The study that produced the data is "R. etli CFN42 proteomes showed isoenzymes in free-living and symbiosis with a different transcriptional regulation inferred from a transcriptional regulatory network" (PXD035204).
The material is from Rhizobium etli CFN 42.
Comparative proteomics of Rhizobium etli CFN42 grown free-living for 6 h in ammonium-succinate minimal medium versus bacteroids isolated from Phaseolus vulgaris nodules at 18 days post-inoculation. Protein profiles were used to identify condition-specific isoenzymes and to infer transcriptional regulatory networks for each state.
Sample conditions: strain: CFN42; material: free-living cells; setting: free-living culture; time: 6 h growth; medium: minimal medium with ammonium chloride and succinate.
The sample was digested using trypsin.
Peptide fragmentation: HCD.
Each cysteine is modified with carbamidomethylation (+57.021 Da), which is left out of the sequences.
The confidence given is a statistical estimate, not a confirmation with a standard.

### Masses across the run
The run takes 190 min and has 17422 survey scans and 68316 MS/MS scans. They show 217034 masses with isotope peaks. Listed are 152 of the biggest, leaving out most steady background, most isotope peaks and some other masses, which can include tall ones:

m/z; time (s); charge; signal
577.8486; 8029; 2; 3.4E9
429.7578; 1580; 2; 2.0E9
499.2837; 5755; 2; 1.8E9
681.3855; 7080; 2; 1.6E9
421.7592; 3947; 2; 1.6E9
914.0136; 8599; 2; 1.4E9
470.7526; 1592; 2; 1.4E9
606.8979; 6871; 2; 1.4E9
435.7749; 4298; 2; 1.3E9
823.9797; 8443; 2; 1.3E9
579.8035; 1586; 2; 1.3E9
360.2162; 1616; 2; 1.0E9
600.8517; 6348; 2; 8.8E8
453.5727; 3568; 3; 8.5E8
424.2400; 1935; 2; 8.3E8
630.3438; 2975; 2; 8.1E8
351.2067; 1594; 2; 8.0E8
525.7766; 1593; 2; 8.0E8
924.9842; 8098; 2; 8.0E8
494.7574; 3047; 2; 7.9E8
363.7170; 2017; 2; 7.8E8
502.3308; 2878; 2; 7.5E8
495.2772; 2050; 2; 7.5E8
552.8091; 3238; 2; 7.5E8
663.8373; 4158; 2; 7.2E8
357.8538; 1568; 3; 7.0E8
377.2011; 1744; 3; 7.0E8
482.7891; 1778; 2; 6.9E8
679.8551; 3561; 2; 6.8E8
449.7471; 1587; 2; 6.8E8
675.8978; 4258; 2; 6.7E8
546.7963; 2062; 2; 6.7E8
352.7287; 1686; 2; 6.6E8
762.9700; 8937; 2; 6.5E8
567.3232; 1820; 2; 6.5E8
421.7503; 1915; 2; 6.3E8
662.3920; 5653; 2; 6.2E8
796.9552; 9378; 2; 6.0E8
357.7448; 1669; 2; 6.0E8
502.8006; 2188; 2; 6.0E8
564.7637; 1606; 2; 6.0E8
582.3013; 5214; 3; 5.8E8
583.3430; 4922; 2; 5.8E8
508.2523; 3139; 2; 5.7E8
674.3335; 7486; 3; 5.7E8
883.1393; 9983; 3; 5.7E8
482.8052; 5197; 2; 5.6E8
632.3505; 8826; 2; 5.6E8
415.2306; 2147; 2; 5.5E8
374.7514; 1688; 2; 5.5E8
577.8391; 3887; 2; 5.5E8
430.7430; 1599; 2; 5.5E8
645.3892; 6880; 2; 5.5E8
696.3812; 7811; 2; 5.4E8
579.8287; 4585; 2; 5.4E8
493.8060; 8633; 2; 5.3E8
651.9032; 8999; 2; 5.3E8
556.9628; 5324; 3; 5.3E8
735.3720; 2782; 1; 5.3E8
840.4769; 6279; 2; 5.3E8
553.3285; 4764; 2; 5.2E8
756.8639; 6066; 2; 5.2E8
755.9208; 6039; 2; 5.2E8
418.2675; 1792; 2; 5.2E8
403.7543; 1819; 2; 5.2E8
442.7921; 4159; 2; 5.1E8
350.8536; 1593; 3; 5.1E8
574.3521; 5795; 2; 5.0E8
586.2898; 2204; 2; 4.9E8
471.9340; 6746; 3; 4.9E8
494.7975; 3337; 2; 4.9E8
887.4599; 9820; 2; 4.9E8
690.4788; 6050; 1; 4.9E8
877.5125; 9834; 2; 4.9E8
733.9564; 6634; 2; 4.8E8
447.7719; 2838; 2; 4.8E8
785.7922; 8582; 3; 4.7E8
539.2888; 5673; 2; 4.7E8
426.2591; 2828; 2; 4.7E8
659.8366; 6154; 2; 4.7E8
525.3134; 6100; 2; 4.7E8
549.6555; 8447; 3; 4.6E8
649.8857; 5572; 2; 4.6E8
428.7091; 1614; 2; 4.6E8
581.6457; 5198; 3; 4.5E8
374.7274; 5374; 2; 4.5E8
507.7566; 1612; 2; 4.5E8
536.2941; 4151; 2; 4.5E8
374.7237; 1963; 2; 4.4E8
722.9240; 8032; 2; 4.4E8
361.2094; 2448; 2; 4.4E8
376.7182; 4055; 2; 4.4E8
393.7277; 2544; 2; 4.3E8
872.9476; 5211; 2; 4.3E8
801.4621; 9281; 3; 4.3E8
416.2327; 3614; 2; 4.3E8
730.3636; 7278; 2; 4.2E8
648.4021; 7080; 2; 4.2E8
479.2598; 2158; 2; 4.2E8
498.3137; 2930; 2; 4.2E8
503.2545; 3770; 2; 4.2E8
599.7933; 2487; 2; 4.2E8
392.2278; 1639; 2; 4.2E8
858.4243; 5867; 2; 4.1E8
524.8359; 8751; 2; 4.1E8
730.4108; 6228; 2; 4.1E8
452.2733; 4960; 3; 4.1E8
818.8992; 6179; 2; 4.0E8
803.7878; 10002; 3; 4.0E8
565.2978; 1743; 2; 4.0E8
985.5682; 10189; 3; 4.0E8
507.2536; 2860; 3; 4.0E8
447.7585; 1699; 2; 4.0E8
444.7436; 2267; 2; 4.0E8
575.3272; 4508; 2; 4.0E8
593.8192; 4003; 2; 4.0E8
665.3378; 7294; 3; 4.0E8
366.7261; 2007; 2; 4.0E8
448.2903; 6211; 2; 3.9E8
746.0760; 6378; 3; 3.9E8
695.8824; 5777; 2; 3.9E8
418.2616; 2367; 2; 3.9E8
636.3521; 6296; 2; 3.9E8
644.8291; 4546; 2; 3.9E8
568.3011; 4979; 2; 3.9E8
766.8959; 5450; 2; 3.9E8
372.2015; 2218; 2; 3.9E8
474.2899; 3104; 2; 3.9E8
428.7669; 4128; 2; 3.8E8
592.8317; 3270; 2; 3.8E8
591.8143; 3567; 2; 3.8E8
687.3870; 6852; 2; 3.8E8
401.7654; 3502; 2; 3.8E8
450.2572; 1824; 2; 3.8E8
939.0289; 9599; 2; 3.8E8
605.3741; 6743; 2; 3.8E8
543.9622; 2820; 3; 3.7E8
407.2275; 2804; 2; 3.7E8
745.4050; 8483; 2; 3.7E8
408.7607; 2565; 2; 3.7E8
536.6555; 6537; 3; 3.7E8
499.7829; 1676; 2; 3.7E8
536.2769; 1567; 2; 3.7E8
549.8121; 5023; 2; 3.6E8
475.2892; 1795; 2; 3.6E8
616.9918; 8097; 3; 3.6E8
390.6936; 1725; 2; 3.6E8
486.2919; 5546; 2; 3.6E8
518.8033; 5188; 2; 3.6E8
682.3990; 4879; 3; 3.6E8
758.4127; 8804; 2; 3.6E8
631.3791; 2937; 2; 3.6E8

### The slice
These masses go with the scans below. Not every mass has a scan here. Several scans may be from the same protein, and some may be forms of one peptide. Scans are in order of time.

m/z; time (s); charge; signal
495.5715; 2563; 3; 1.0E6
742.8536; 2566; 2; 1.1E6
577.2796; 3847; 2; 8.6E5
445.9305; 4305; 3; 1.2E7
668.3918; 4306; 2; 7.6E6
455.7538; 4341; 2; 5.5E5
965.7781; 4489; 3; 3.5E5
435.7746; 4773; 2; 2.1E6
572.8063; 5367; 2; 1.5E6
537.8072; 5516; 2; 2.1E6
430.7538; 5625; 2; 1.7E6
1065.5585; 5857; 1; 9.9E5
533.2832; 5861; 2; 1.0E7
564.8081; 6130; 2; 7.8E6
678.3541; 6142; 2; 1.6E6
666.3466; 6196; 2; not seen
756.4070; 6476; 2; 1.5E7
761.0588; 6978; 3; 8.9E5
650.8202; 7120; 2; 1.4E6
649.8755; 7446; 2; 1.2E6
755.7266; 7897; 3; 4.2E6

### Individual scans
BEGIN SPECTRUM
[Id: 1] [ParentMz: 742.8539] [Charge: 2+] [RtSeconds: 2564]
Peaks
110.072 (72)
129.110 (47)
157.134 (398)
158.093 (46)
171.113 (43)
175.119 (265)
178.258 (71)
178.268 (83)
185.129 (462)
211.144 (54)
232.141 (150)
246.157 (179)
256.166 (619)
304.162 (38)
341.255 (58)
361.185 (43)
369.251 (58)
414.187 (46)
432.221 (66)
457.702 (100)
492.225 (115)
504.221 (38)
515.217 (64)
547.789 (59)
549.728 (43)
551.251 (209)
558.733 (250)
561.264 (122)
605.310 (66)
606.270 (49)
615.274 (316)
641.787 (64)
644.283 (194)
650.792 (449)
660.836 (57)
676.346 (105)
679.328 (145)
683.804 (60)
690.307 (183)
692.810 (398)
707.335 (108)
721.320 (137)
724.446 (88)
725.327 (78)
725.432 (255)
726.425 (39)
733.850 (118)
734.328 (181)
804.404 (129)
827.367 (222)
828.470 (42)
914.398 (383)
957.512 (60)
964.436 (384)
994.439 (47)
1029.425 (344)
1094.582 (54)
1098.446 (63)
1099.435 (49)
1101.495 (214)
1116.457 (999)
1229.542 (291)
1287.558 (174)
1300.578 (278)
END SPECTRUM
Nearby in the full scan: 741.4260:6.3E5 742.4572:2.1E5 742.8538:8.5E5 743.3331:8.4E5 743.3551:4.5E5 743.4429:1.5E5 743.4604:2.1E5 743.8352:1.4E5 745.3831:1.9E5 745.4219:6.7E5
Ions assigned:
| m/z | ion |
|---|---|
| 175.119 | y1 +R |
| 304.162 | y2 +E |
| 432.221 | y3 +Q |
| 561.264 | y4 +E |
| 690.307 | y5 +E |
| 827.367 | y6 +H |
| 414.187 | y6^2 |
| 914.398 | y7 +S |
| 457.702 | y7^2 |
| 1029.425 | y8 +D |
| 515.217 | y8^2 |
| 1116.457 | y9 +S |
| 558.733 | y9^2 |
| 1229.542 | y10 +L |
| 615.274 | y10^2 |
| 1300.578 | y11 +A |
| 650.792 | y11^2 |
| 707.335 | y12^2 +L |
| 185.129 | b2 +AL |
| 256.166 | b3 +A |
| 369.251 | b4 +L |
| 158.093 | y1-NH3 |
| 1098.446 | y9-H2O |
| 1099.435 | y9-NH3 |
| 549.728 | y9-H2O^2 |
| 606.270 | y10-H2O^2 |
| 641.787 | y11-H2O^2 |
| 157.134 | a2 |
| 341.255 | a4 |
| 733.850 | precursor-H2O^2 |
| 110.072 | imm H |
Possible sequences: {"ALALSDSHEEQER": 0.99}
From: Plasmid stabilization protein (RHE_CH02002, Q2K8P9)
Probable co-eluting peptide: TPGEHCQAIMEGR, 2+, precursor 743.33. Ions: y2 232.141, y3 361.185, y4 492.225, y5 605.310, y6 676.346, y7 804.404, y8 964.436, b9 994.439, y9 1101.495, y11 1287.558

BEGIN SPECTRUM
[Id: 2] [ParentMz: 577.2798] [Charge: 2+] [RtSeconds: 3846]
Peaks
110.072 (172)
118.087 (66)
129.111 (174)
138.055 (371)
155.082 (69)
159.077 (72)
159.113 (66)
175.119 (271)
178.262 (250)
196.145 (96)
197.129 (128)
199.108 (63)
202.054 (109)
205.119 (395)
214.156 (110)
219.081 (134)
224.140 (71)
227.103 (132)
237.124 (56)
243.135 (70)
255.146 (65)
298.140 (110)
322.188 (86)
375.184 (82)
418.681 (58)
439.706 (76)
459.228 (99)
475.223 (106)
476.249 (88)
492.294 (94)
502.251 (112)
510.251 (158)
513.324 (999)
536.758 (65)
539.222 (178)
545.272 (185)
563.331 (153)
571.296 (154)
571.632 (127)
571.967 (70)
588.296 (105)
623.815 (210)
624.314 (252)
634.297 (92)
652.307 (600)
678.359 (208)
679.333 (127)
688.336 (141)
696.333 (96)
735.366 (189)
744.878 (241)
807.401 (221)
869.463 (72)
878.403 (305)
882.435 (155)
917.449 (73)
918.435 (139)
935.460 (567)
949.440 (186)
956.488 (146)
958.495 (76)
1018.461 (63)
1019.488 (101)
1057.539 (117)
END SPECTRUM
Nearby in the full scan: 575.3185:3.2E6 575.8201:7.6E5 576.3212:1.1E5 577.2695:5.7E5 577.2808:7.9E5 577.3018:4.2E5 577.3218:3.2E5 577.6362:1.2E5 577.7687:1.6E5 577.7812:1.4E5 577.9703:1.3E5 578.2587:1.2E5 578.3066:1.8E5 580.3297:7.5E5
Ions assigned:
| m/z | ion |
|---|---|
| 118.087 | y1 +V |
| 205.119 | y2 +S |
| 502.251 | y5 +PEA |
| 539.222 | b6 |
| 652.307 | b7 +L |
| 375.184 | b8^2 +P |
| 878.403 | b9 +E |
| 439.706 | b9^2 |
| 949.440 | b10 +A |
| 475.223 | b10^2 |
| 634.297 | b7-H2O |
| 1018.461 | b11-H2O |
| 624.314 | a7 |
| 298.140 | int PEA |
| 110.072 | imm H |
Possible sequences: {"SEGHGALPEASV": 0.99}
From: Plasmid stabilization protein (RHE_CH02002, Q2K8P9)
Probable co-eluting peptide: AM[Oxidation]QEDAAVFR, 2+, precursor 577.27. Ions: y1 175.119, b2 219.081, y2 322.188, y4 492.294, y5 563.331, y6 678.359, y7 807.401, y8 935.460

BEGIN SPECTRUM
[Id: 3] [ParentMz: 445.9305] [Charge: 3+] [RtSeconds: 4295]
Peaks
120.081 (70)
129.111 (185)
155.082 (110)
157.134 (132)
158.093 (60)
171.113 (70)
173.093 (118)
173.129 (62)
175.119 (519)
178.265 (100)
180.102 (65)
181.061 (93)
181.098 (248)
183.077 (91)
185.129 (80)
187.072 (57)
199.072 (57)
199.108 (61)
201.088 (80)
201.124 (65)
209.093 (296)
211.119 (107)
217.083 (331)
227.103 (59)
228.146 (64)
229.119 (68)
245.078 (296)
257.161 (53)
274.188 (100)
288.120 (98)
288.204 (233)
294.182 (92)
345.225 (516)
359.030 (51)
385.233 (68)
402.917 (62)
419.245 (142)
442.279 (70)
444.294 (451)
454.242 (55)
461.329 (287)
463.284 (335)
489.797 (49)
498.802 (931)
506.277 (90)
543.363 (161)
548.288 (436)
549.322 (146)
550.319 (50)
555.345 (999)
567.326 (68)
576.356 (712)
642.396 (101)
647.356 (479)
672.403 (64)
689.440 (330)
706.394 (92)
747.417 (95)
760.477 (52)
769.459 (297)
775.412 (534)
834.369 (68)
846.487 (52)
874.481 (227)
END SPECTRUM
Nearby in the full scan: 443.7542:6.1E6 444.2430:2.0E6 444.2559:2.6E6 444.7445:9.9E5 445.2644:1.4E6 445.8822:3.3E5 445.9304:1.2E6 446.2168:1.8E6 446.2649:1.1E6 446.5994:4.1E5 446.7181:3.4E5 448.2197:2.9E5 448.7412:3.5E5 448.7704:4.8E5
Ions assigned:
| m/z | ion |
|---|---|
| 175.119 | y1 +R |
| 274.188 | y2 +V |
| 345.225 | y3 +A |
| 444.294 | y4 +V |
| 543.363 | y5 +V |
| 672.403 | y6 +E |
| 769.459 | y7 +P |
| 385.233 | y7^2 |
| 463.284 | y8^2 +R |
| 498.802 | y9^2 +A |
| 555.345 | y10^2 +L |
| 402.917 | y11^3 +P |
| 227.103 | b2 +EP |
| 567.326 | b5 +LAR |
| 158.093 | y1-NH3 |
| 257.161 | y2-NH3 |
| 489.797 | y9-H2O^2 |
| 209.093 | b2-H2O |
| 647.356 | b6-NH3 |
| 775.412 | b7-H2O |
| 874.481 | b8-H2O |
| 199.108 | a2 |
| 157.134 | int LA-CO |
| 171.113 | int VA |
| 185.129 | int LA |
| 201.124 | int EV-CO |
| 228.146 | int AR |
| 229.119 | int EV |
| 454.242 | int ARPE |
Possible sequences: {"EPLARPEVVAVR": 0.99}
From: Pantothenate synthetase (panC, Q2JZU1)

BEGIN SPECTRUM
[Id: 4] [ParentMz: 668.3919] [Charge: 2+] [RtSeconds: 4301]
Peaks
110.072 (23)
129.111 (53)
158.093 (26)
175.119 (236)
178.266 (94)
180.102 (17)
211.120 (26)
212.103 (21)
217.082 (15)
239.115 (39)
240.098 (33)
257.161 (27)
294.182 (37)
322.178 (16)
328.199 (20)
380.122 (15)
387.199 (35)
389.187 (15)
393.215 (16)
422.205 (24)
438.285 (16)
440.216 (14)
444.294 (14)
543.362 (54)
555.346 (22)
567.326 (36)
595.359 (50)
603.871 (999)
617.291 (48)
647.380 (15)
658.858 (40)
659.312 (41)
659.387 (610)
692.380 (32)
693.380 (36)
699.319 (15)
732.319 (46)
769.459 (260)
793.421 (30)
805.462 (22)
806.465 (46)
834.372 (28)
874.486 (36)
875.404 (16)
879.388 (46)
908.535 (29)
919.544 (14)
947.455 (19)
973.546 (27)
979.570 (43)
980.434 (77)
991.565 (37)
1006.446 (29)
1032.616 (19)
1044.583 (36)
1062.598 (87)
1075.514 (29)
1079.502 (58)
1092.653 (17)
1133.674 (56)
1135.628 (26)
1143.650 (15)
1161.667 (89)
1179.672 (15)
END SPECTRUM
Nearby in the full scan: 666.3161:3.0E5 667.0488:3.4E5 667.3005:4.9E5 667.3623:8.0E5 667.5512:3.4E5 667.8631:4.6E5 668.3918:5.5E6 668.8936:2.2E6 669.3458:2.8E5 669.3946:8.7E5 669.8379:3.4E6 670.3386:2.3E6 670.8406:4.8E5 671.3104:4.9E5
Same neutral mass as scan 3, at another charge and at about the same time. The peaks in common include that scan's b5, y1, y4, y5, y7 and y10^2.
Ions assigned:
| m/z | ion |
|---|---|
| 175.119 | y1 +R |
| 444.294 | y4 +VAV |
| 543.362 | y5 +V |
| 769.459 | y7 +PE |
| 555.346 | y10^2 +LAR |
| 603.871 | y11^2 +P |
| 567.326 | b5 |
| 793.421 | b7 +PE |
| 991.565 | b9 +VV |
| 1062.598 | b10 +A |
| 1161.667 | b11 +V |
| 158.093 | y1-NH3 |
| 257.161 | y2-NH3 |
| 328.199 | y3-NH3 |
| 908.535 | y8-NH3 |
| 979.570 | y9-NH3 |
| 1092.653 | y10-NH3 |
| 595.359 | y11-NH3^2 |
| 322.178 | b3-H2O |
| 393.215 | b4-H2O |
| 874.486 | b8-H2O |
| 973.546 | b9-H2O |
| 1044.583 | b10-H2O |
| 1143.650 | b11-H2O |
| 1133.674 | a11 |
| 659.387 | precursor-H2O^2 |
| 438.285 | int PLAR |
Possible sequences: {"EPLARPEVVAVR": 0.99}
From: Pantothenate synthetase (panC, Q2JZU1)

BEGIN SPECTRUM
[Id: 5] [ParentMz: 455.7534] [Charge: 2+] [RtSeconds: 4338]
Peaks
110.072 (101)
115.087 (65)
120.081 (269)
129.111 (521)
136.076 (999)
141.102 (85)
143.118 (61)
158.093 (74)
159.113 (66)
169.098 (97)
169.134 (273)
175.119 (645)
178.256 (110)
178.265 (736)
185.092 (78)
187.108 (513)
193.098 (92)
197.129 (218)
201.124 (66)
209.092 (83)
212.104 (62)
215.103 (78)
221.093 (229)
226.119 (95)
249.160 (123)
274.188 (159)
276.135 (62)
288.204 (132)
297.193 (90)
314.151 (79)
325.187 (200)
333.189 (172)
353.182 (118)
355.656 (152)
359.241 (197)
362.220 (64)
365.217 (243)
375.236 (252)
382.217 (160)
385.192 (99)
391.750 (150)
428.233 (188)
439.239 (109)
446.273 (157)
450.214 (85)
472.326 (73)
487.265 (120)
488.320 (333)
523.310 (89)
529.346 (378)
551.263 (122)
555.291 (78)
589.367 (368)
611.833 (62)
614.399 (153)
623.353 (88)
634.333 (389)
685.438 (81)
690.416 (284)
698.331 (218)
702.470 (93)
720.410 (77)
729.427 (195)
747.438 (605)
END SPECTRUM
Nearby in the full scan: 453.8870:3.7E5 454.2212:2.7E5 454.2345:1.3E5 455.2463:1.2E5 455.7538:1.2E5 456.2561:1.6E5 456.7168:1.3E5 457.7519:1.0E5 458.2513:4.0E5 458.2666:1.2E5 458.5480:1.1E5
Ions assigned:
| m/z | ion |
|---|---|
| 175.119 | y1 +R |
| 288.204 | y2 +L |
| 375.236 | y3 +S |
| 488.320 | y4 +L |
| 589.367 | y5 +T |
| 690.416 | y6 +T |
| 747.438 | y7 +G |
| 221.093 | b2 +YG |
| 158.093 | y1-NH3 |
| 729.427 | y7-H2O |
| 365.217 | y7-H2O^2 |
| 193.098 | a2 |
| 136.076 | imm Y |
Possible sequences: {"YGTTLSLR": 0.99}
From: Glycosyl hydrolase (Glycogen debranching) protein (glgXch, Q2K483)

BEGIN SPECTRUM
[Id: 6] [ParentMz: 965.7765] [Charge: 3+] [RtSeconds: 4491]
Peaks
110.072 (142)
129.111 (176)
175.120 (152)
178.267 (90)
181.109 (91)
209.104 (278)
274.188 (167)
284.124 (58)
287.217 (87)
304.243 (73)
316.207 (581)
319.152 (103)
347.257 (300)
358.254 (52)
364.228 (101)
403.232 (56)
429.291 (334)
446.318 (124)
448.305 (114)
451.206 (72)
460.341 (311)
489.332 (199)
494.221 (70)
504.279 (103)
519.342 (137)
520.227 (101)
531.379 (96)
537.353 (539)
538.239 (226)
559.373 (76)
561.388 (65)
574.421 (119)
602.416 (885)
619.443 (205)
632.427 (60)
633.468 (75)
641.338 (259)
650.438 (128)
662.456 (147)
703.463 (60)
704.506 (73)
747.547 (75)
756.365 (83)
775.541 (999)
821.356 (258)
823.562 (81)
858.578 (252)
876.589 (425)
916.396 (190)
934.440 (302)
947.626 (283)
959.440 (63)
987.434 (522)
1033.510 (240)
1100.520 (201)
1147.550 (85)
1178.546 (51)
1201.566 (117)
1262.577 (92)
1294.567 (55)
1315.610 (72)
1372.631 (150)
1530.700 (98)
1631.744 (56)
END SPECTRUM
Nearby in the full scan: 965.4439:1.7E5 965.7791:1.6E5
Ions assigned:
| m/z | ion |
|---|---|
| 175.120 | y1 +R |
| 274.188 | y2 +V |
| 403.232 | y3 +E |
| 504.279 | y4 +T |
| 641.338 | y5 +H |
| 756.365 | y6 +D |
| 916.396 | y7 +C |
| 987.434 | y8 +A |
| 494.221 | y8^2 |
| 1100.520 | y9 +I |
| 1201.566 | y10 +T |
| 1315.610 | y11 +N |
| 1372.631 | y12 +G |
| 1530.700 | y14 +GT |
| 1631.744 | y15 +T |
| 1178.546 | y22^2 |
| 209.104 | b2 +HA |
| 451.206 | b4 +QN |
| 538.239 | b5 +S |
| 821.356 | b8 +PGE |
| 934.440 | b9 +L |
| 1033.510 | b10 +V |
| 1147.550 | b11 +N |
| 1262.577 | b12 +D |
| 319.152 | b3-H2O |
| 520.227 | b5-H2O |
| 181.109 | a2 |
| 959.440 | precursor-NH3^3 |
| 284.124 | int PGE |
| 110.072 | imm H |
Possible sequences: {"HAQNSPGELVNDTGTGNTIACDHTEVR selected as M+2": 0.99}
From: Glycosyl hydrolase (Glycogen debranching) protein (glgXch, Q2K483)

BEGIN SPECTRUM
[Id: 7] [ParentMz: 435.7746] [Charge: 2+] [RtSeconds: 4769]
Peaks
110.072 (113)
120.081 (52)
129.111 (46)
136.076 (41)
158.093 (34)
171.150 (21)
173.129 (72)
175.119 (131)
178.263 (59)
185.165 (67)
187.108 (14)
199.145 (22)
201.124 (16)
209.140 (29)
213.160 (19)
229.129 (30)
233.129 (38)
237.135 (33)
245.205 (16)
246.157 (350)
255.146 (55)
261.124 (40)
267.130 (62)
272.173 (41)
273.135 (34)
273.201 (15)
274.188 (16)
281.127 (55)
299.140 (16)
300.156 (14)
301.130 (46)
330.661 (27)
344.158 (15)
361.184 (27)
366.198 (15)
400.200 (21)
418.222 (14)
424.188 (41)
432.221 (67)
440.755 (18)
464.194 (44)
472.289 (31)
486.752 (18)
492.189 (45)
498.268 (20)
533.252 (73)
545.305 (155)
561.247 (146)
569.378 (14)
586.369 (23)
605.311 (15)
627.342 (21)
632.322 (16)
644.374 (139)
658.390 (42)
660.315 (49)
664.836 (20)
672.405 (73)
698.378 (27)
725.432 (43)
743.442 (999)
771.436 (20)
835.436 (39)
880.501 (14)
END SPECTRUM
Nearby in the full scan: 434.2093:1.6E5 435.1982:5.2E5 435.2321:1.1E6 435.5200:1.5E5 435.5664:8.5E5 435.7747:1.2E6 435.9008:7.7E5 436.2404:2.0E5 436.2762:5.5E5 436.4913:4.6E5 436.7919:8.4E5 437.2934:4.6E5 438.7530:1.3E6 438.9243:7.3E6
Ions assigned:
| m/z | ion |
|---|---|
| 175.119 | y1 +R |
| 274.188 | y2 +V |
| 472.289 | y4 +PT |
| 658.390 | y6 +SV |
| 213.160 | b2 +VI |
| 158.093 | y1-NH3 |
| 185.165 | a2 |
Possible sequences: {"VISVPTVR": 0.90}
From: Pantothenate synthetase (panC, Q2JZU1)

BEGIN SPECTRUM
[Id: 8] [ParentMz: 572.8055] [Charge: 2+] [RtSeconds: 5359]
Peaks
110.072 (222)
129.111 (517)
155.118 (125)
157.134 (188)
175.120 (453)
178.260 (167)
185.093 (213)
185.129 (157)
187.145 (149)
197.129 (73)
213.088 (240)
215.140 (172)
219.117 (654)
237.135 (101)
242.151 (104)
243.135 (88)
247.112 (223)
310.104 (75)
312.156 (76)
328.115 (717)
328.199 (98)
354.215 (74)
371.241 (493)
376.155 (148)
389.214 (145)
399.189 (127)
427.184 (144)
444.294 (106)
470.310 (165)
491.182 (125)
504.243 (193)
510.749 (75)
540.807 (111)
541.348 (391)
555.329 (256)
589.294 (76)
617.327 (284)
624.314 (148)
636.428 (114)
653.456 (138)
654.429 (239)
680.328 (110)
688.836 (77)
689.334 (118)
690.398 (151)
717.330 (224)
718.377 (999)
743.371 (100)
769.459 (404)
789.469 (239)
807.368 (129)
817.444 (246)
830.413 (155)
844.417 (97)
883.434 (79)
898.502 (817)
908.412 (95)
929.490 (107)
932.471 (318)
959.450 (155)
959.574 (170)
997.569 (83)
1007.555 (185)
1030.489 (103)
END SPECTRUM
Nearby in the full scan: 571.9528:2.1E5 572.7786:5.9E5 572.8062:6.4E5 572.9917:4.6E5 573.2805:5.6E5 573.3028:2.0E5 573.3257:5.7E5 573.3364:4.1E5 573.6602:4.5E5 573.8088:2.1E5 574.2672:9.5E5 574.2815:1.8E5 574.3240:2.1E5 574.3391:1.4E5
Ions assigned:
| m/z | ion |
|---|---|
| 175.120 | y1 +R |
| 371.241 | y3 +PV |
| 470.310 | y4 +V |
| 541.348 | y5 +A |
| 654.429 | y6 +L |
| 769.459 | y7 +D |
| 898.502 | y8 +E |
| 997.569 | y9 +V |
| 247.112 | b2 +M[Oxidation]V |
| 376.155 | b3 +E |
| 491.182 | b4 +D |
| 354.215 | y3-NH3 |
| 312.156 | b3-CH4SO |
| 219.117 | a2 |
| 540.807 | precursor-CH4SO^2 |
Possible sequences: {"M[Oxidation]VEDLAVPVR": 0.99}
From: Pantothenate synthetase (panC, Q2JZU1)
Probable co-eluting peptide: DPDVTIDVDR, 2+, precursor 572.78. Ions: b2 213.088, b3 328.115, y3 389.214, b4 427.184, y4 504.243, y5 617.327, y6 718.377, y7 817.444, y8 932.471

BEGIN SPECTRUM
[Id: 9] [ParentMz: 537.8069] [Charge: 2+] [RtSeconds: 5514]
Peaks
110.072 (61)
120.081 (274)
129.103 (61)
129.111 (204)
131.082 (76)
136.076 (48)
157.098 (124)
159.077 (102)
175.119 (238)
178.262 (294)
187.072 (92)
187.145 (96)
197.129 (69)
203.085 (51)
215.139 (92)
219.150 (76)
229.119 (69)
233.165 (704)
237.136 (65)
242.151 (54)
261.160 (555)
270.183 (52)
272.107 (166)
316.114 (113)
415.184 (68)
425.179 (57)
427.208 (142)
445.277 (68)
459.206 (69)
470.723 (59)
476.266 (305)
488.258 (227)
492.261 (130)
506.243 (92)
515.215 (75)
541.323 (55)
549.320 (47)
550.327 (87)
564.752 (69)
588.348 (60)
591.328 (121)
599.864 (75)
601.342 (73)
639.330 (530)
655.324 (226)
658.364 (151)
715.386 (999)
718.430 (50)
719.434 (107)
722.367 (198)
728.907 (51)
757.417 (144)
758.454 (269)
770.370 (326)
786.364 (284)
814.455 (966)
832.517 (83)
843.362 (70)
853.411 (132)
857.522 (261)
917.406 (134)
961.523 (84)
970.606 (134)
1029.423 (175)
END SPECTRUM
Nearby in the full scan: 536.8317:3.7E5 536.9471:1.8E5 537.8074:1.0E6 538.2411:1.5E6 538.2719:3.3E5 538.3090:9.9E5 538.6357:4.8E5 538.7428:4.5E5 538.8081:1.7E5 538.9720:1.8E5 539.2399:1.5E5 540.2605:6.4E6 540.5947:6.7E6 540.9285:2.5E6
Ions assigned:
| m/z | ion |
|---|---|
| 175.119 | y1 +R |
| 488.258 | y5 |
| 601.342 | y6 +L |
| 658.364 | y7 +G |
| 715.386 | y8 +G |
| 814.455 | y9 +V |
| 961.523 | y10 +F |
| 261.160 | b2 +LF |
| 233.165 | a2 |
| 120.081 | imm F |
Possible sequences: {"LFVGGLGQGAR": 0.99}
From: Glycosyl hydrolase (Glycogen debranching) protein (glgXch, Q2K483)
Probable co-eluting peptide: ASM[Oxidation]MYGLMR, 2+, precursor 538.24. Ions: b2 159.077, y4 476.266, y5 639.330, y6 770.370, y7 917.406

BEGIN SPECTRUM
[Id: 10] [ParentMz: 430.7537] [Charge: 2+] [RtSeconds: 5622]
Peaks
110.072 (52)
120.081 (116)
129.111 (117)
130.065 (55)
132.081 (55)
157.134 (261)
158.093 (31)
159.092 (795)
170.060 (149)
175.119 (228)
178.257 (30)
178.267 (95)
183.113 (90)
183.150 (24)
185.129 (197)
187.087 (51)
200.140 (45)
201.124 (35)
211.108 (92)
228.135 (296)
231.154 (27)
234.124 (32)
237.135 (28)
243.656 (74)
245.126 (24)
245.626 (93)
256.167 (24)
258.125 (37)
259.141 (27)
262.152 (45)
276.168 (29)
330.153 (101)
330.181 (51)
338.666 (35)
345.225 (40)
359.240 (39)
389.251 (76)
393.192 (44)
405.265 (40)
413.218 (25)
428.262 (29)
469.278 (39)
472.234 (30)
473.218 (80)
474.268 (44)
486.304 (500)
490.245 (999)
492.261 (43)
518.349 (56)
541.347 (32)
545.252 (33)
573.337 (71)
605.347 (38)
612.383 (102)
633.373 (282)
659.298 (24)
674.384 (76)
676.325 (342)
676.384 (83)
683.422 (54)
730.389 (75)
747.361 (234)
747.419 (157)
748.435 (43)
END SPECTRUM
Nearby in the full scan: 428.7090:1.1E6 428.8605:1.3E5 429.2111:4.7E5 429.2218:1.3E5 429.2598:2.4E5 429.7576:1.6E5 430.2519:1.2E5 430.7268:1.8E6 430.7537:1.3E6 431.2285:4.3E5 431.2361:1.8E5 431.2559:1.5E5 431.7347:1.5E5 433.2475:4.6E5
Ions assigned:
| m/z | ion |
|---|---|
| 175.119 | y1 +R |
| 276.168 | y2 +T |
| 389.251 | y3 +I |
| 486.304 | y4 +P |
| 243.656 | y4^2 |
| 633.373 | y5 +F |
| 747.419 | y6 +N |
| 228.135 | b2 +LN |
| 158.093 | y1-NH3 |
| 259.141 | y2-NH3 |
| 469.278 | y4-NH3 |
| 730.389 | y6-NH3 |
| 211.108 | b2-NH3 |
| 200.140 | a2 |
| 120.081 | imm F |
Possible sequences: {"LNFPITR": 0.98}
From: Probable transcriptional regulator protein, GntR family (RHE_CH00168, Q2KDU3)

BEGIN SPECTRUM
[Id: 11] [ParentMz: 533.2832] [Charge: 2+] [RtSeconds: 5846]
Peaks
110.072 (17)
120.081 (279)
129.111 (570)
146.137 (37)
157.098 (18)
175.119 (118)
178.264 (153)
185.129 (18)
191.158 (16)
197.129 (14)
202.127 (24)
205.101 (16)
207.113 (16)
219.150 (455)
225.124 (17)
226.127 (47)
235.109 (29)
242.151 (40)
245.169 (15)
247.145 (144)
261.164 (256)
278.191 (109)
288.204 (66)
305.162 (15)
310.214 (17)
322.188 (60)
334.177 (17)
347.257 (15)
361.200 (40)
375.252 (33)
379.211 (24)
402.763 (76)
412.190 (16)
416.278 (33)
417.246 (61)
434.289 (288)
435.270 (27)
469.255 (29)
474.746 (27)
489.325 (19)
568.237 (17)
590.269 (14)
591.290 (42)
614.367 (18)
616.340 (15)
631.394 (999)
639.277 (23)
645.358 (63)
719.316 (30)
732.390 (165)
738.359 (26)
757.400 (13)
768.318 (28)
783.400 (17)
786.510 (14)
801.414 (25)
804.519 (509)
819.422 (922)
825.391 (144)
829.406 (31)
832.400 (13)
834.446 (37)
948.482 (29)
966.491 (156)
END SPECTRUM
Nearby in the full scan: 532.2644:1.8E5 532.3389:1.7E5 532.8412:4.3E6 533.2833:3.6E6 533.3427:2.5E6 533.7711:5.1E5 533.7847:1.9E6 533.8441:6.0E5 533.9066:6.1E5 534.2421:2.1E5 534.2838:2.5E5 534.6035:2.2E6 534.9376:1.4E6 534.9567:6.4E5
Ions assigned:
| m/z | ion |
|---|---|
| 175.119 | y1 +R |
| 288.204 | y2 +L |
| 417.246 | y3 +E |
| 645.358 | y5 +ID |
| 732.390 | y6 +S |
| 819.422 | y7 +S |
| 966.491 | y8 +F |
| 247.145 | b2 +VF |
| 334.177 | b3 +S |
| 801.414 | y7-H2O |
| 948.482 | y8-H2O |
| 474.746 | y8-H2O^2 |
| 219.150 | a2 |
| 120.081 | imm F |
Possible sequences: {"VFSSIDELR": 0.99}
From: Pantothenate synthetase (panC, Q2JZU1)

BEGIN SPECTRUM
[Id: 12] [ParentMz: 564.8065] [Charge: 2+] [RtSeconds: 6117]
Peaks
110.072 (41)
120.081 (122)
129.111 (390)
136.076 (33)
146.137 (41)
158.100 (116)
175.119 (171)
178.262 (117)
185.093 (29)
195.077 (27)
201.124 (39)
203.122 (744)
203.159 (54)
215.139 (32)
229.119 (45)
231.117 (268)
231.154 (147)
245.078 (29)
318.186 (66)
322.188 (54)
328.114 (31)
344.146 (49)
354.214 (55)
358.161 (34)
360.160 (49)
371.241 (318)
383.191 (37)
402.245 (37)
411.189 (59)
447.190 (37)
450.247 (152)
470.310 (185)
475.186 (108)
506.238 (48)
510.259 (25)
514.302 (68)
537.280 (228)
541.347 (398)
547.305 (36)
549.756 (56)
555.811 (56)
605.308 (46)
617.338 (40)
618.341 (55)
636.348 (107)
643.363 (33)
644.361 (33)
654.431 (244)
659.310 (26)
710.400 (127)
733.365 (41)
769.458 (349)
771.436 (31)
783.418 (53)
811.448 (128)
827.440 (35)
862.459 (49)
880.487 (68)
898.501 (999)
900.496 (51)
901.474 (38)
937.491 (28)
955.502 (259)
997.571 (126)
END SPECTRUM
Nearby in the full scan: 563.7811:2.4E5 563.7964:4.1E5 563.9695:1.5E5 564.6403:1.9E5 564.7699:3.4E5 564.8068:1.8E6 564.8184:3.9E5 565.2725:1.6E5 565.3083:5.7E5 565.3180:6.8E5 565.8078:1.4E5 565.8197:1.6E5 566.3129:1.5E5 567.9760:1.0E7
Relative to scan 8, this peptide measures about 16.00 Da lighter. Recurring here: scan 8's y1, y3, y4, y5, y6, y7, y8 and y9. Moved by the same mass: that scan's b2 to 231.117, b3 to 360.160, b4 to 475.186.
Ions assigned:
| m/z | ion |
|---|---|
| 175.119 | y1 +R |
| 371.241 | y3 +PV |
| 470.310 | y4 +V |
| 541.347 | y5 +A |
| 654.431 | y6 +L |
| 769.458 | y7 +D |
| 898.501 | y8 +E |
| 997.571 | y9 +V |
| 231.117 | b2 +MV |
| 360.160 | b3 +E |
| 475.186 | b4 +D |
| 659.310 | b6 +LA |
| 354.214 | y3-NH3 |
| 880.487 | y8-H2O |
| 203.122 | a2 |
| 447.190 | a4 |
| 201.124 | int VE-CO |
| 229.119 | int VE |
| 245.078 | int ED |
| 344.146 | int VED |
| 358.161 | int EDL |
Possible sequences: {"MVEDLAVPVR": 0.99}
From: Pantothenate synthetase (panC, Q2JZU1)

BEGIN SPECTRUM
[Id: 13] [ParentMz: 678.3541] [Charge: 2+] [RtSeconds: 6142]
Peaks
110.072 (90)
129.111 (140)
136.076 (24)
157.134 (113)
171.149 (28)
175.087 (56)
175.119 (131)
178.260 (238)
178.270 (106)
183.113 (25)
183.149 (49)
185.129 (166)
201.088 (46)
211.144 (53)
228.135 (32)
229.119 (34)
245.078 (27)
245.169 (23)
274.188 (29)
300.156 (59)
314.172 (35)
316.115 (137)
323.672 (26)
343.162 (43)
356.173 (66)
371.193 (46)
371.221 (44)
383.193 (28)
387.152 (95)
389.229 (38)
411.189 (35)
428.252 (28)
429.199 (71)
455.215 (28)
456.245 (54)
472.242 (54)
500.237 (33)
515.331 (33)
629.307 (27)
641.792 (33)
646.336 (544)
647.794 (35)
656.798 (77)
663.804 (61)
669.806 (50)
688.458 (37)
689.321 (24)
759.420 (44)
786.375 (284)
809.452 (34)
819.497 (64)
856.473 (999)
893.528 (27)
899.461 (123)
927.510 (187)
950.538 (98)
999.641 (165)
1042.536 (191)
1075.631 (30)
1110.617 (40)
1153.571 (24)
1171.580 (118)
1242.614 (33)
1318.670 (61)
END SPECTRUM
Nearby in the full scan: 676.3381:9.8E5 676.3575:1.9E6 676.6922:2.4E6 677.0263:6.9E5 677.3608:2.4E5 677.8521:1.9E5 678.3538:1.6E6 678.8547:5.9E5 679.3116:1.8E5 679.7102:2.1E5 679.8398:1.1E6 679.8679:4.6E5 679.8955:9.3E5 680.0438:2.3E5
Ions assigned:
| m/z | ion |
|---|---|
| 175.119 | y1 +R |
| 646.336 | y5 |
| 759.420 | y6 +I |
| 856.473 | y7 +P |
| 927.510 | y8 +A |
| 1042.536 | y9 +D |
| 1171.580 | y10 +E |
| 1242.614 | y11 +A |
| 185.129 | b2 +LA |
| 314.172 | b3 +E |
| 429.199 | b4 +D |
| 500.237 | b5 +A |
| 629.307 | y5-NH3 |
| 1153.571 | y10-H2O |
| 411.189 | b4-H2O |
| 157.134 | a2 |
| 472.242 | a5 |
| 183.149 | int PI-CO |
| 201.088 | int AE |
| 211.144 | int PI |
| 245.078 | int ED |
| 316.115 | int AED |
| 387.152 | int AEDA |
Possible sequences: {"LAEDAPIPCTLR": 0.99}
From: Plasmid stabilization protein (RHE_CH02002, Q2K8P9)

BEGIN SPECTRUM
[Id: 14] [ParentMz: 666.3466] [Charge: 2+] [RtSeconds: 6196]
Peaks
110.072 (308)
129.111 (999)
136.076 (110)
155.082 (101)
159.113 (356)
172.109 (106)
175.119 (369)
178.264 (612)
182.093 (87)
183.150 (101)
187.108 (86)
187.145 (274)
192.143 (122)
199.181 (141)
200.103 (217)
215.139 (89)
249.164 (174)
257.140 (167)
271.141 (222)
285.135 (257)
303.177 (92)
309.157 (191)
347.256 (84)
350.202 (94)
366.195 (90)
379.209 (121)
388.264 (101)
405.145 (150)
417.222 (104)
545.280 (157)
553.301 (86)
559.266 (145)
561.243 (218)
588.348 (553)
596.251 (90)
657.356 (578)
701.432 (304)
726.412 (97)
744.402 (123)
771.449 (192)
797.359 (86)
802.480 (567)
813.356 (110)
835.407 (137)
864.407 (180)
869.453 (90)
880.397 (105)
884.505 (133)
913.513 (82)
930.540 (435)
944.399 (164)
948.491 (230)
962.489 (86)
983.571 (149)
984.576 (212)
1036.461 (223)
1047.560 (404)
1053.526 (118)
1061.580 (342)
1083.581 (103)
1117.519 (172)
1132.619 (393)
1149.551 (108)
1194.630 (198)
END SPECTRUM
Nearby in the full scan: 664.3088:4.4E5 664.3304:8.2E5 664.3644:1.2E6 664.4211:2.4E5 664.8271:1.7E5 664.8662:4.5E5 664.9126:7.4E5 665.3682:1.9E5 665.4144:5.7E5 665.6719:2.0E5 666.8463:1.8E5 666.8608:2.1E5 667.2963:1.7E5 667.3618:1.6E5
Ions assigned:
| m/z | ion |
|---|---|
| 175.119 | y1 +R |
| 379.209 | y3 +GF |
| 835.407 | y8 |
| 948.491 | y9 +L |
| 1047.560 | y10 +V |
| 1194.630 | y11 +F |
| 285.135 | b2 +HF |
| 366.195 | b3-H2O |
| 257.140 | a2 |
| 110.072 | imm H |
Possible sequences: {"HFVLNAGVDGFR": 0.99}
From: Glycosyl hydrolase (Glycogen debranching) protein (glgXch, Q2K483)
Probable co-eluting peptide: QAAMQTIGAALTR, 2+, precursor 666.36. Ions: b2 200.103, b3 271.141, y6 588.348, y7 701.432, y8 802.480, y9 930.540, y10 1061.580, y11 1132.619

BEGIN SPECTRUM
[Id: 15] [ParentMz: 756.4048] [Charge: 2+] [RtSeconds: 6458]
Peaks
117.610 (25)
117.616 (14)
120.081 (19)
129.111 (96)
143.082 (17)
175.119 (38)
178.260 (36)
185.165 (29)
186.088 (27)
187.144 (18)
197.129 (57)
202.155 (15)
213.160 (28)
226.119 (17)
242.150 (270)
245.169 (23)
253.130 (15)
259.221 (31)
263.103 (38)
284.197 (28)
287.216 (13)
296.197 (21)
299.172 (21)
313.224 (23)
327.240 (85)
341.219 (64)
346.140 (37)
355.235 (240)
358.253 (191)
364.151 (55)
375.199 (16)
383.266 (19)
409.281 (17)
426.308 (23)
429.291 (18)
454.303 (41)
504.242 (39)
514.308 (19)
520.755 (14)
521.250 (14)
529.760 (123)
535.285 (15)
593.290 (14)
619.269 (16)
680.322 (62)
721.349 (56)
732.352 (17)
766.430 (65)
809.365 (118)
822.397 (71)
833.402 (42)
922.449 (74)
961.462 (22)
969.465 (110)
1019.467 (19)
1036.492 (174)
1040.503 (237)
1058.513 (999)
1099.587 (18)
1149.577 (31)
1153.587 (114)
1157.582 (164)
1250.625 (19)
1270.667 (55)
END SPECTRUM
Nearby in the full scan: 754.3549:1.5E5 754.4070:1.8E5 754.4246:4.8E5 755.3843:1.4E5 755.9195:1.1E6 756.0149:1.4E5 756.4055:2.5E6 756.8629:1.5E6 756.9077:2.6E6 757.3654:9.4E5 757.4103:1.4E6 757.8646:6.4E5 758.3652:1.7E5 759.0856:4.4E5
Ions assigned:
| m/z | ion |
|---|---|
| 175.119 | y1 +R |
| 375.199 | y3 +AE |
| 504.242 | y4 +E |
| 619.269 | y5 +D |
| 732.352 | y6 +L |
| 833.402 | y7 +T |
| 961.462 | y8 +Q |
| 1058.513 | y9 +P |
| 529.760 | y9^2 |
| 1157.582 | y10 +V |
| 1270.667 | y11 +I |
| 143.082 | b2 +AA |
| 242.150 | b3 +V |
| 355.235 | b4 +I |
| 454.303 | b5 +V |
| 1040.503 | y9-H2O |
| 520.755 | y9-H2O^2 |
| 521.250 | y9-NH3^2 |
| 327.240 | a4 |
| 426.308 | a5 |
| 185.165 | int VI-CO |
| 197.129 | int VP |
| 213.160 | int VI |
| 226.119 | int PQ |
| 284.197 | int AVI |
| 383.266 | int AVIV |
| 409.281 | int VIVP |
Possible sequences: {"AAVIVPQTLDEAER": 0.99}
From: Pantothenate synthetase (panC, Q2JZU1)

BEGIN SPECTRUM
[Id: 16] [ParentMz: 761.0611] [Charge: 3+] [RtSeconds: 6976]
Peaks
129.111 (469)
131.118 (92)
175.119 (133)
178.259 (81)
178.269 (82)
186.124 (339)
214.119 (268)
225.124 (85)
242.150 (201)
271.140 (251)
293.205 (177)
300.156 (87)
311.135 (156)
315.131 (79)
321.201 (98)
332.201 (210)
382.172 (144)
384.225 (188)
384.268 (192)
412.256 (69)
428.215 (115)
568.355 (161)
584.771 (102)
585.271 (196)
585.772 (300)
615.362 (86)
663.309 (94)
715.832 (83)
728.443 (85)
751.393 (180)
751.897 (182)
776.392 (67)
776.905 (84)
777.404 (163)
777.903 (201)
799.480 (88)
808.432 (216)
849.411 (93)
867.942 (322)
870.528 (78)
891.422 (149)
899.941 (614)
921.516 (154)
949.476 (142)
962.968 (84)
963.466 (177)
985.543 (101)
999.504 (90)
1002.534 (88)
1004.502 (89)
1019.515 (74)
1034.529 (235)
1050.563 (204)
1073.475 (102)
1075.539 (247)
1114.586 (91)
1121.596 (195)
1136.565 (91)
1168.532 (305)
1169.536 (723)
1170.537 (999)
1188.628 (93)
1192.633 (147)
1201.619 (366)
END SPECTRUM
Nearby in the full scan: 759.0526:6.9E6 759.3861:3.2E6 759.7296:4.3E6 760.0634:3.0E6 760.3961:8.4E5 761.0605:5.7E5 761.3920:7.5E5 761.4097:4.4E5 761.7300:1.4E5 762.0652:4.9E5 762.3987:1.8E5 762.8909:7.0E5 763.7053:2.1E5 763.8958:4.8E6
Ions assigned:
| m/z | ion |
|---|---|
| 175.119 | y1 +R |
| 999.504 | y9 |
| 1136.565 | y10 +H |
| 899.941 | y16^2 |
| 949.476 | y17^2 +V |
| 1034.529 | y19^2 +GL |
| 214.119 | b2 +NV |
| 271.140 | b3 +G |
| 384.225 | b4 +L |
| 867.942 | y16-CH4SO^2 |
| 891.422 | y16-NH3^2 |
| 1002.534 | y19-CH4SO^2 |
| 186.124 | a2 |
Possible sequences: {"NVGLVPTMGYLHAGHM[Oxidation]ELVAR": 0.90}
From: Pantothenate synthetase (panC, Q2JZU1)

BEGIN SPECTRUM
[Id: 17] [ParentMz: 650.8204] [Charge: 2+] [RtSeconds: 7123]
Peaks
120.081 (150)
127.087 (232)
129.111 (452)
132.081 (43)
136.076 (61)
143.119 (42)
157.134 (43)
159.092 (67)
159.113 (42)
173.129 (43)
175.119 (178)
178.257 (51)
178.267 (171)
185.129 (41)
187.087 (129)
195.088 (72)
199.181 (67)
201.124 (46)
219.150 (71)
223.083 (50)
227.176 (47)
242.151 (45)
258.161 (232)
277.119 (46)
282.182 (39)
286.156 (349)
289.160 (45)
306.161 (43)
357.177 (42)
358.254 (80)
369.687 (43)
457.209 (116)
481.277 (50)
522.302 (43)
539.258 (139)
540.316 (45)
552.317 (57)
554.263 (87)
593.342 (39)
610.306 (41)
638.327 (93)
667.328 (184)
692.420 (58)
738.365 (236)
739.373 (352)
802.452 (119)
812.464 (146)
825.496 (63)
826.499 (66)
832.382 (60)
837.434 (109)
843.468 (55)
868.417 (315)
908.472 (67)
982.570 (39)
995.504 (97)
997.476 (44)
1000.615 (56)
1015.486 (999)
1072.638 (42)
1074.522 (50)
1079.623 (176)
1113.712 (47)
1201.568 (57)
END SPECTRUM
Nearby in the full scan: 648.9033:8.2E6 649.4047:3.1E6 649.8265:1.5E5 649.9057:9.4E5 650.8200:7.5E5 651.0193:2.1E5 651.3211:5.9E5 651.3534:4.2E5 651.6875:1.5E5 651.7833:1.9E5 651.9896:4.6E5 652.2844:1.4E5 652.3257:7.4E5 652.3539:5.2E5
Ions assigned:
| m/z | ion |
|---|---|
| 175.119 | y1 +R |
| 289.160 | y2 +N |
| 539.258 | y4 +SY |
| 638.327 | y5 +V |
| 739.373 | y6 +T |
| 868.417 | y7 +E |
| 1015.486 | y8 +F |
| 1201.568 | y9 +W |
| 286.156 | b2 +VW |
| 997.476 | y8-H2O |
| 258.161 | a2 |
| 173.129 | int TV-CO |
| 201.124 | int TV |
| 277.119 | int FE |
| 120.081 | imm F |
| 136.076 | imm Y |
| 159.092 | imm W |
Possible sequences: {"VWFETVSYNR": 0.99}
From: Plasmid stabilization protein (RHE_CH02002, Q2K8P9)

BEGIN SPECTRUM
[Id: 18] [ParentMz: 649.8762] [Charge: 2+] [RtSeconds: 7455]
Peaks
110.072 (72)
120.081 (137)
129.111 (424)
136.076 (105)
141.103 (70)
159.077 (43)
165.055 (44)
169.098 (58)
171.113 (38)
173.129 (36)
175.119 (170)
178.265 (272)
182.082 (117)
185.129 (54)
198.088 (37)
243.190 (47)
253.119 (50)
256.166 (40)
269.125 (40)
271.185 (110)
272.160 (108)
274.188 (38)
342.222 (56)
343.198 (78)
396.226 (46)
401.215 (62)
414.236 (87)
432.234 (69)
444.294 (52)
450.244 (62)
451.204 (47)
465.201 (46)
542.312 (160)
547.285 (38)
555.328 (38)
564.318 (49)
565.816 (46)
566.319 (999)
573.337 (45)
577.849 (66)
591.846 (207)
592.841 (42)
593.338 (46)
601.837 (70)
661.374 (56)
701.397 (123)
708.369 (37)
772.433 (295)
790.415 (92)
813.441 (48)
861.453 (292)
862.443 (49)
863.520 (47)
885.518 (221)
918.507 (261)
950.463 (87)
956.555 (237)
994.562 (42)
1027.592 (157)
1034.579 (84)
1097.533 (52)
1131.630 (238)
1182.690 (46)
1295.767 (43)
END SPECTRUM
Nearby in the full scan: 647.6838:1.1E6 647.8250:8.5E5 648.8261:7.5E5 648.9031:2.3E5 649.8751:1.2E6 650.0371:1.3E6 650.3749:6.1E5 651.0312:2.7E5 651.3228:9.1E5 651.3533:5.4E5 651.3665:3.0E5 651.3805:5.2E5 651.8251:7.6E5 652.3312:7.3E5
Ions assigned:
| m/z | ion |
|---|---|
| 175.119 | y1 +R |
| 274.188 | y2 +V |
| 444.294 | y4 +GI |
| 573.337 | y5 +E |
| 701.397 | y6 +Q |
| 772.433 | y7 +A |
| 885.518 | y8 +L |
| 956.555 | y9 +A |
| 1027.592 | y10 +A |
| 159.077 | b2 +SA |
| 272.160 | b3 +L |
| 343.198 | b4 +A |
| 414.236 | b5 +A |
| 555.328 | y5-H2O |
| 396.226 | b5-H2O |
| 256.166 | int ALA |
Possible sequences: {"SALAALAQEGIVR": 0.99}
From: Probable transcriptional regulator protein, GntR family (RHE_CH00168, Q2KDU3)

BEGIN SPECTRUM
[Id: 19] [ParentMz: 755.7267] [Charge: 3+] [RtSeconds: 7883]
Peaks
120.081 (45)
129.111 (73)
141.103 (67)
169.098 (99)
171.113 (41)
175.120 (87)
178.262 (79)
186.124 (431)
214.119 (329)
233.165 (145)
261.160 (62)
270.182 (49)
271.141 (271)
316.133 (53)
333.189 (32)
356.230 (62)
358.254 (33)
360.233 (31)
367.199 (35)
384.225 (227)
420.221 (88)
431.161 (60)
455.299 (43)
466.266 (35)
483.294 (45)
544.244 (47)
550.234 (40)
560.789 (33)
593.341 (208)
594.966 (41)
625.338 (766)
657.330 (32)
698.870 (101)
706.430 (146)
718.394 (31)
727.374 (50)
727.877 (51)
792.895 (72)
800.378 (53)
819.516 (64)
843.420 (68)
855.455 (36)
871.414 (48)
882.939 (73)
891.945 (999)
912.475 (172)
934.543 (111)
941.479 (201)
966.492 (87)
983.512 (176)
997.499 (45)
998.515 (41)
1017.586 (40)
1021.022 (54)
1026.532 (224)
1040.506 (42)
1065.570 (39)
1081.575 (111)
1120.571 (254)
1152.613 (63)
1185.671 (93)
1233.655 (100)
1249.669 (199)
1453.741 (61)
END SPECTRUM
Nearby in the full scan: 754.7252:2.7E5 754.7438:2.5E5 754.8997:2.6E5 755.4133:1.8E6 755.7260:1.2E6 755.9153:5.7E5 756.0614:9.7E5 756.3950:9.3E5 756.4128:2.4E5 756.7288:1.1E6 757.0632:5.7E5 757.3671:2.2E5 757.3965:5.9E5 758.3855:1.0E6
Relative to scan 16, the neutral mass is about 16.00 Da lighter. Recurring here: that scan's b2, b3, b4 and y1. Moved by the same mass, divided by the ion's charge: scan 16's y9 to 983.512, y10 to 1120.571, y16^2 to 891.945, y17^2 to 941.479, y19^2 to 1026.532.
Ions assigned:
| m/z | ion |
|---|---|
| 175.120 | y1 +R |
| 718.394 | y6 |
| 855.455 | y7 +H |
| 912.475 | y8 +G |
| 983.512 | y9 +A |
| 1120.571 | y10 +H |
| 560.789 | y10^2 |
| 1233.655 | y11 +L |
| 1453.741 | y13 +GY |
| 727.374 | y13^2 |
| 792.895 | y14^2 +M |
| 843.420 | y15^2 +T |
| 891.945 | y16^2 +P |
| 941.479 | y17^2 +V |
| 1026.532 | y19^2 +GL |
| 214.119 | b2 +NV |
| 271.141 | b3 +G |
| 384.225 | b4 +L |
| 483.294 | b5 +V |
| 966.492 | y9-NH3 |
| 882.939 | y16-H2O^2 |
| 367.199 | b4-NH3 |
| 466.266 | b5-NH3 |
| 186.124 | a2 |
| 356.230 | a4 |
| 455.299 | a5 |
| 171.113 | int GL |
| 270.182 | int VGL |
| 550.234 | int PTMGY |
| 727.877 | y13^2+i |
Possible sequences: {"NVGLVPTMGYLHAGHMELVAR": 0.99}
From: Pantothenate synthetase (panC, Q2JZU1)

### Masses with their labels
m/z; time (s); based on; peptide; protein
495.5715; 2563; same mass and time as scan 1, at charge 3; ALALSDSHEEQER; Plasmid stabilization protein (Q2K8P9)
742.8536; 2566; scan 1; ALALSDSHEEQER; Plasmid stabilization protein (Q2K8P9)
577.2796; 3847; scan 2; SEGHGALPEASV; Plasmid stabilization protein (Q2K8P9)
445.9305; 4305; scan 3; EPLARPEVVAVR; panC
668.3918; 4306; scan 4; EPLARPEVVAVR; panC
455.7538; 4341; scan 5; YGTTLSLR; glgXch
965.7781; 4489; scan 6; HAQNSPGELVNDTGTGNTIACDHTEVR selected as M+2; glgXch
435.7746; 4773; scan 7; VISVPTVR; panC
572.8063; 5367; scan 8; M[Oxidation]VEDLAVPVR; panC
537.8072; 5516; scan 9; LFVGGLGQGAR; glgXch
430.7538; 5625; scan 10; LNFPITR; Probable transcriptional regulator protein, GntR family (Q2KDU3)
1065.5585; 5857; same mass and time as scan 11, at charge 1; VFSSIDELR; panC
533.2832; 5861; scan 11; VFSSIDELR; panC
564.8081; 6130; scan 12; MVEDLAVPVR; panC
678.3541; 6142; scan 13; LAEDAPIPCTLR; Plasmid stabilization protein (Q2K8P9)
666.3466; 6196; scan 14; HFVLNAGVDGFR; glgXch
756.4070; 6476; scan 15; AAVIVPQTLDEAER; panC
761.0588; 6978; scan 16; NVGLVPTMGYLHAGHM[Oxidation]ELVAR; panC
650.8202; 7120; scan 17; VWFETVSYNR; Plasmid stabilization protein (Q2K8P9)
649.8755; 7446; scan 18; SALAALAQEGIVR; Probable transcriptional regulator protein, GntR family (Q2KDU3)
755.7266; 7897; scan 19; NVGLVPTMGYLHAGHMELVAR; panC

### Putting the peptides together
- Scans 1, 2, 13 and 17: 4 peptides of Plasmid stabilization protein (RHE_CH02002, Q2K8P9). These scans cover residues 94-105, 186-208 and 639-650 of its 650 residues.
- Scans 3, 4, 7, 8, 11, 12, 15, 16 and 19: 6 peptides of Pantothenate synthetase (panC, Q2JZU1). These scans cover residues 3-11, 23-43, 160-177, 198-211 and 234-245 of its 297 residues.
- Scans 5, 6, 9 and 14: 4 peptides of Glycosyl hydrolase (Glycogen debranching) protein (glgXch, Q2K483). These scans cover residues 57-67, 260-267, 277-303 and 312-323 of its 658 residues.
- Scans 10 and 18: 2 peptides of Probable transcriptional regulator protein, GntR family (RHE_CH00168, Q2KDU3). These scans cover residues 57-69 and 84-90 of its 245 residues.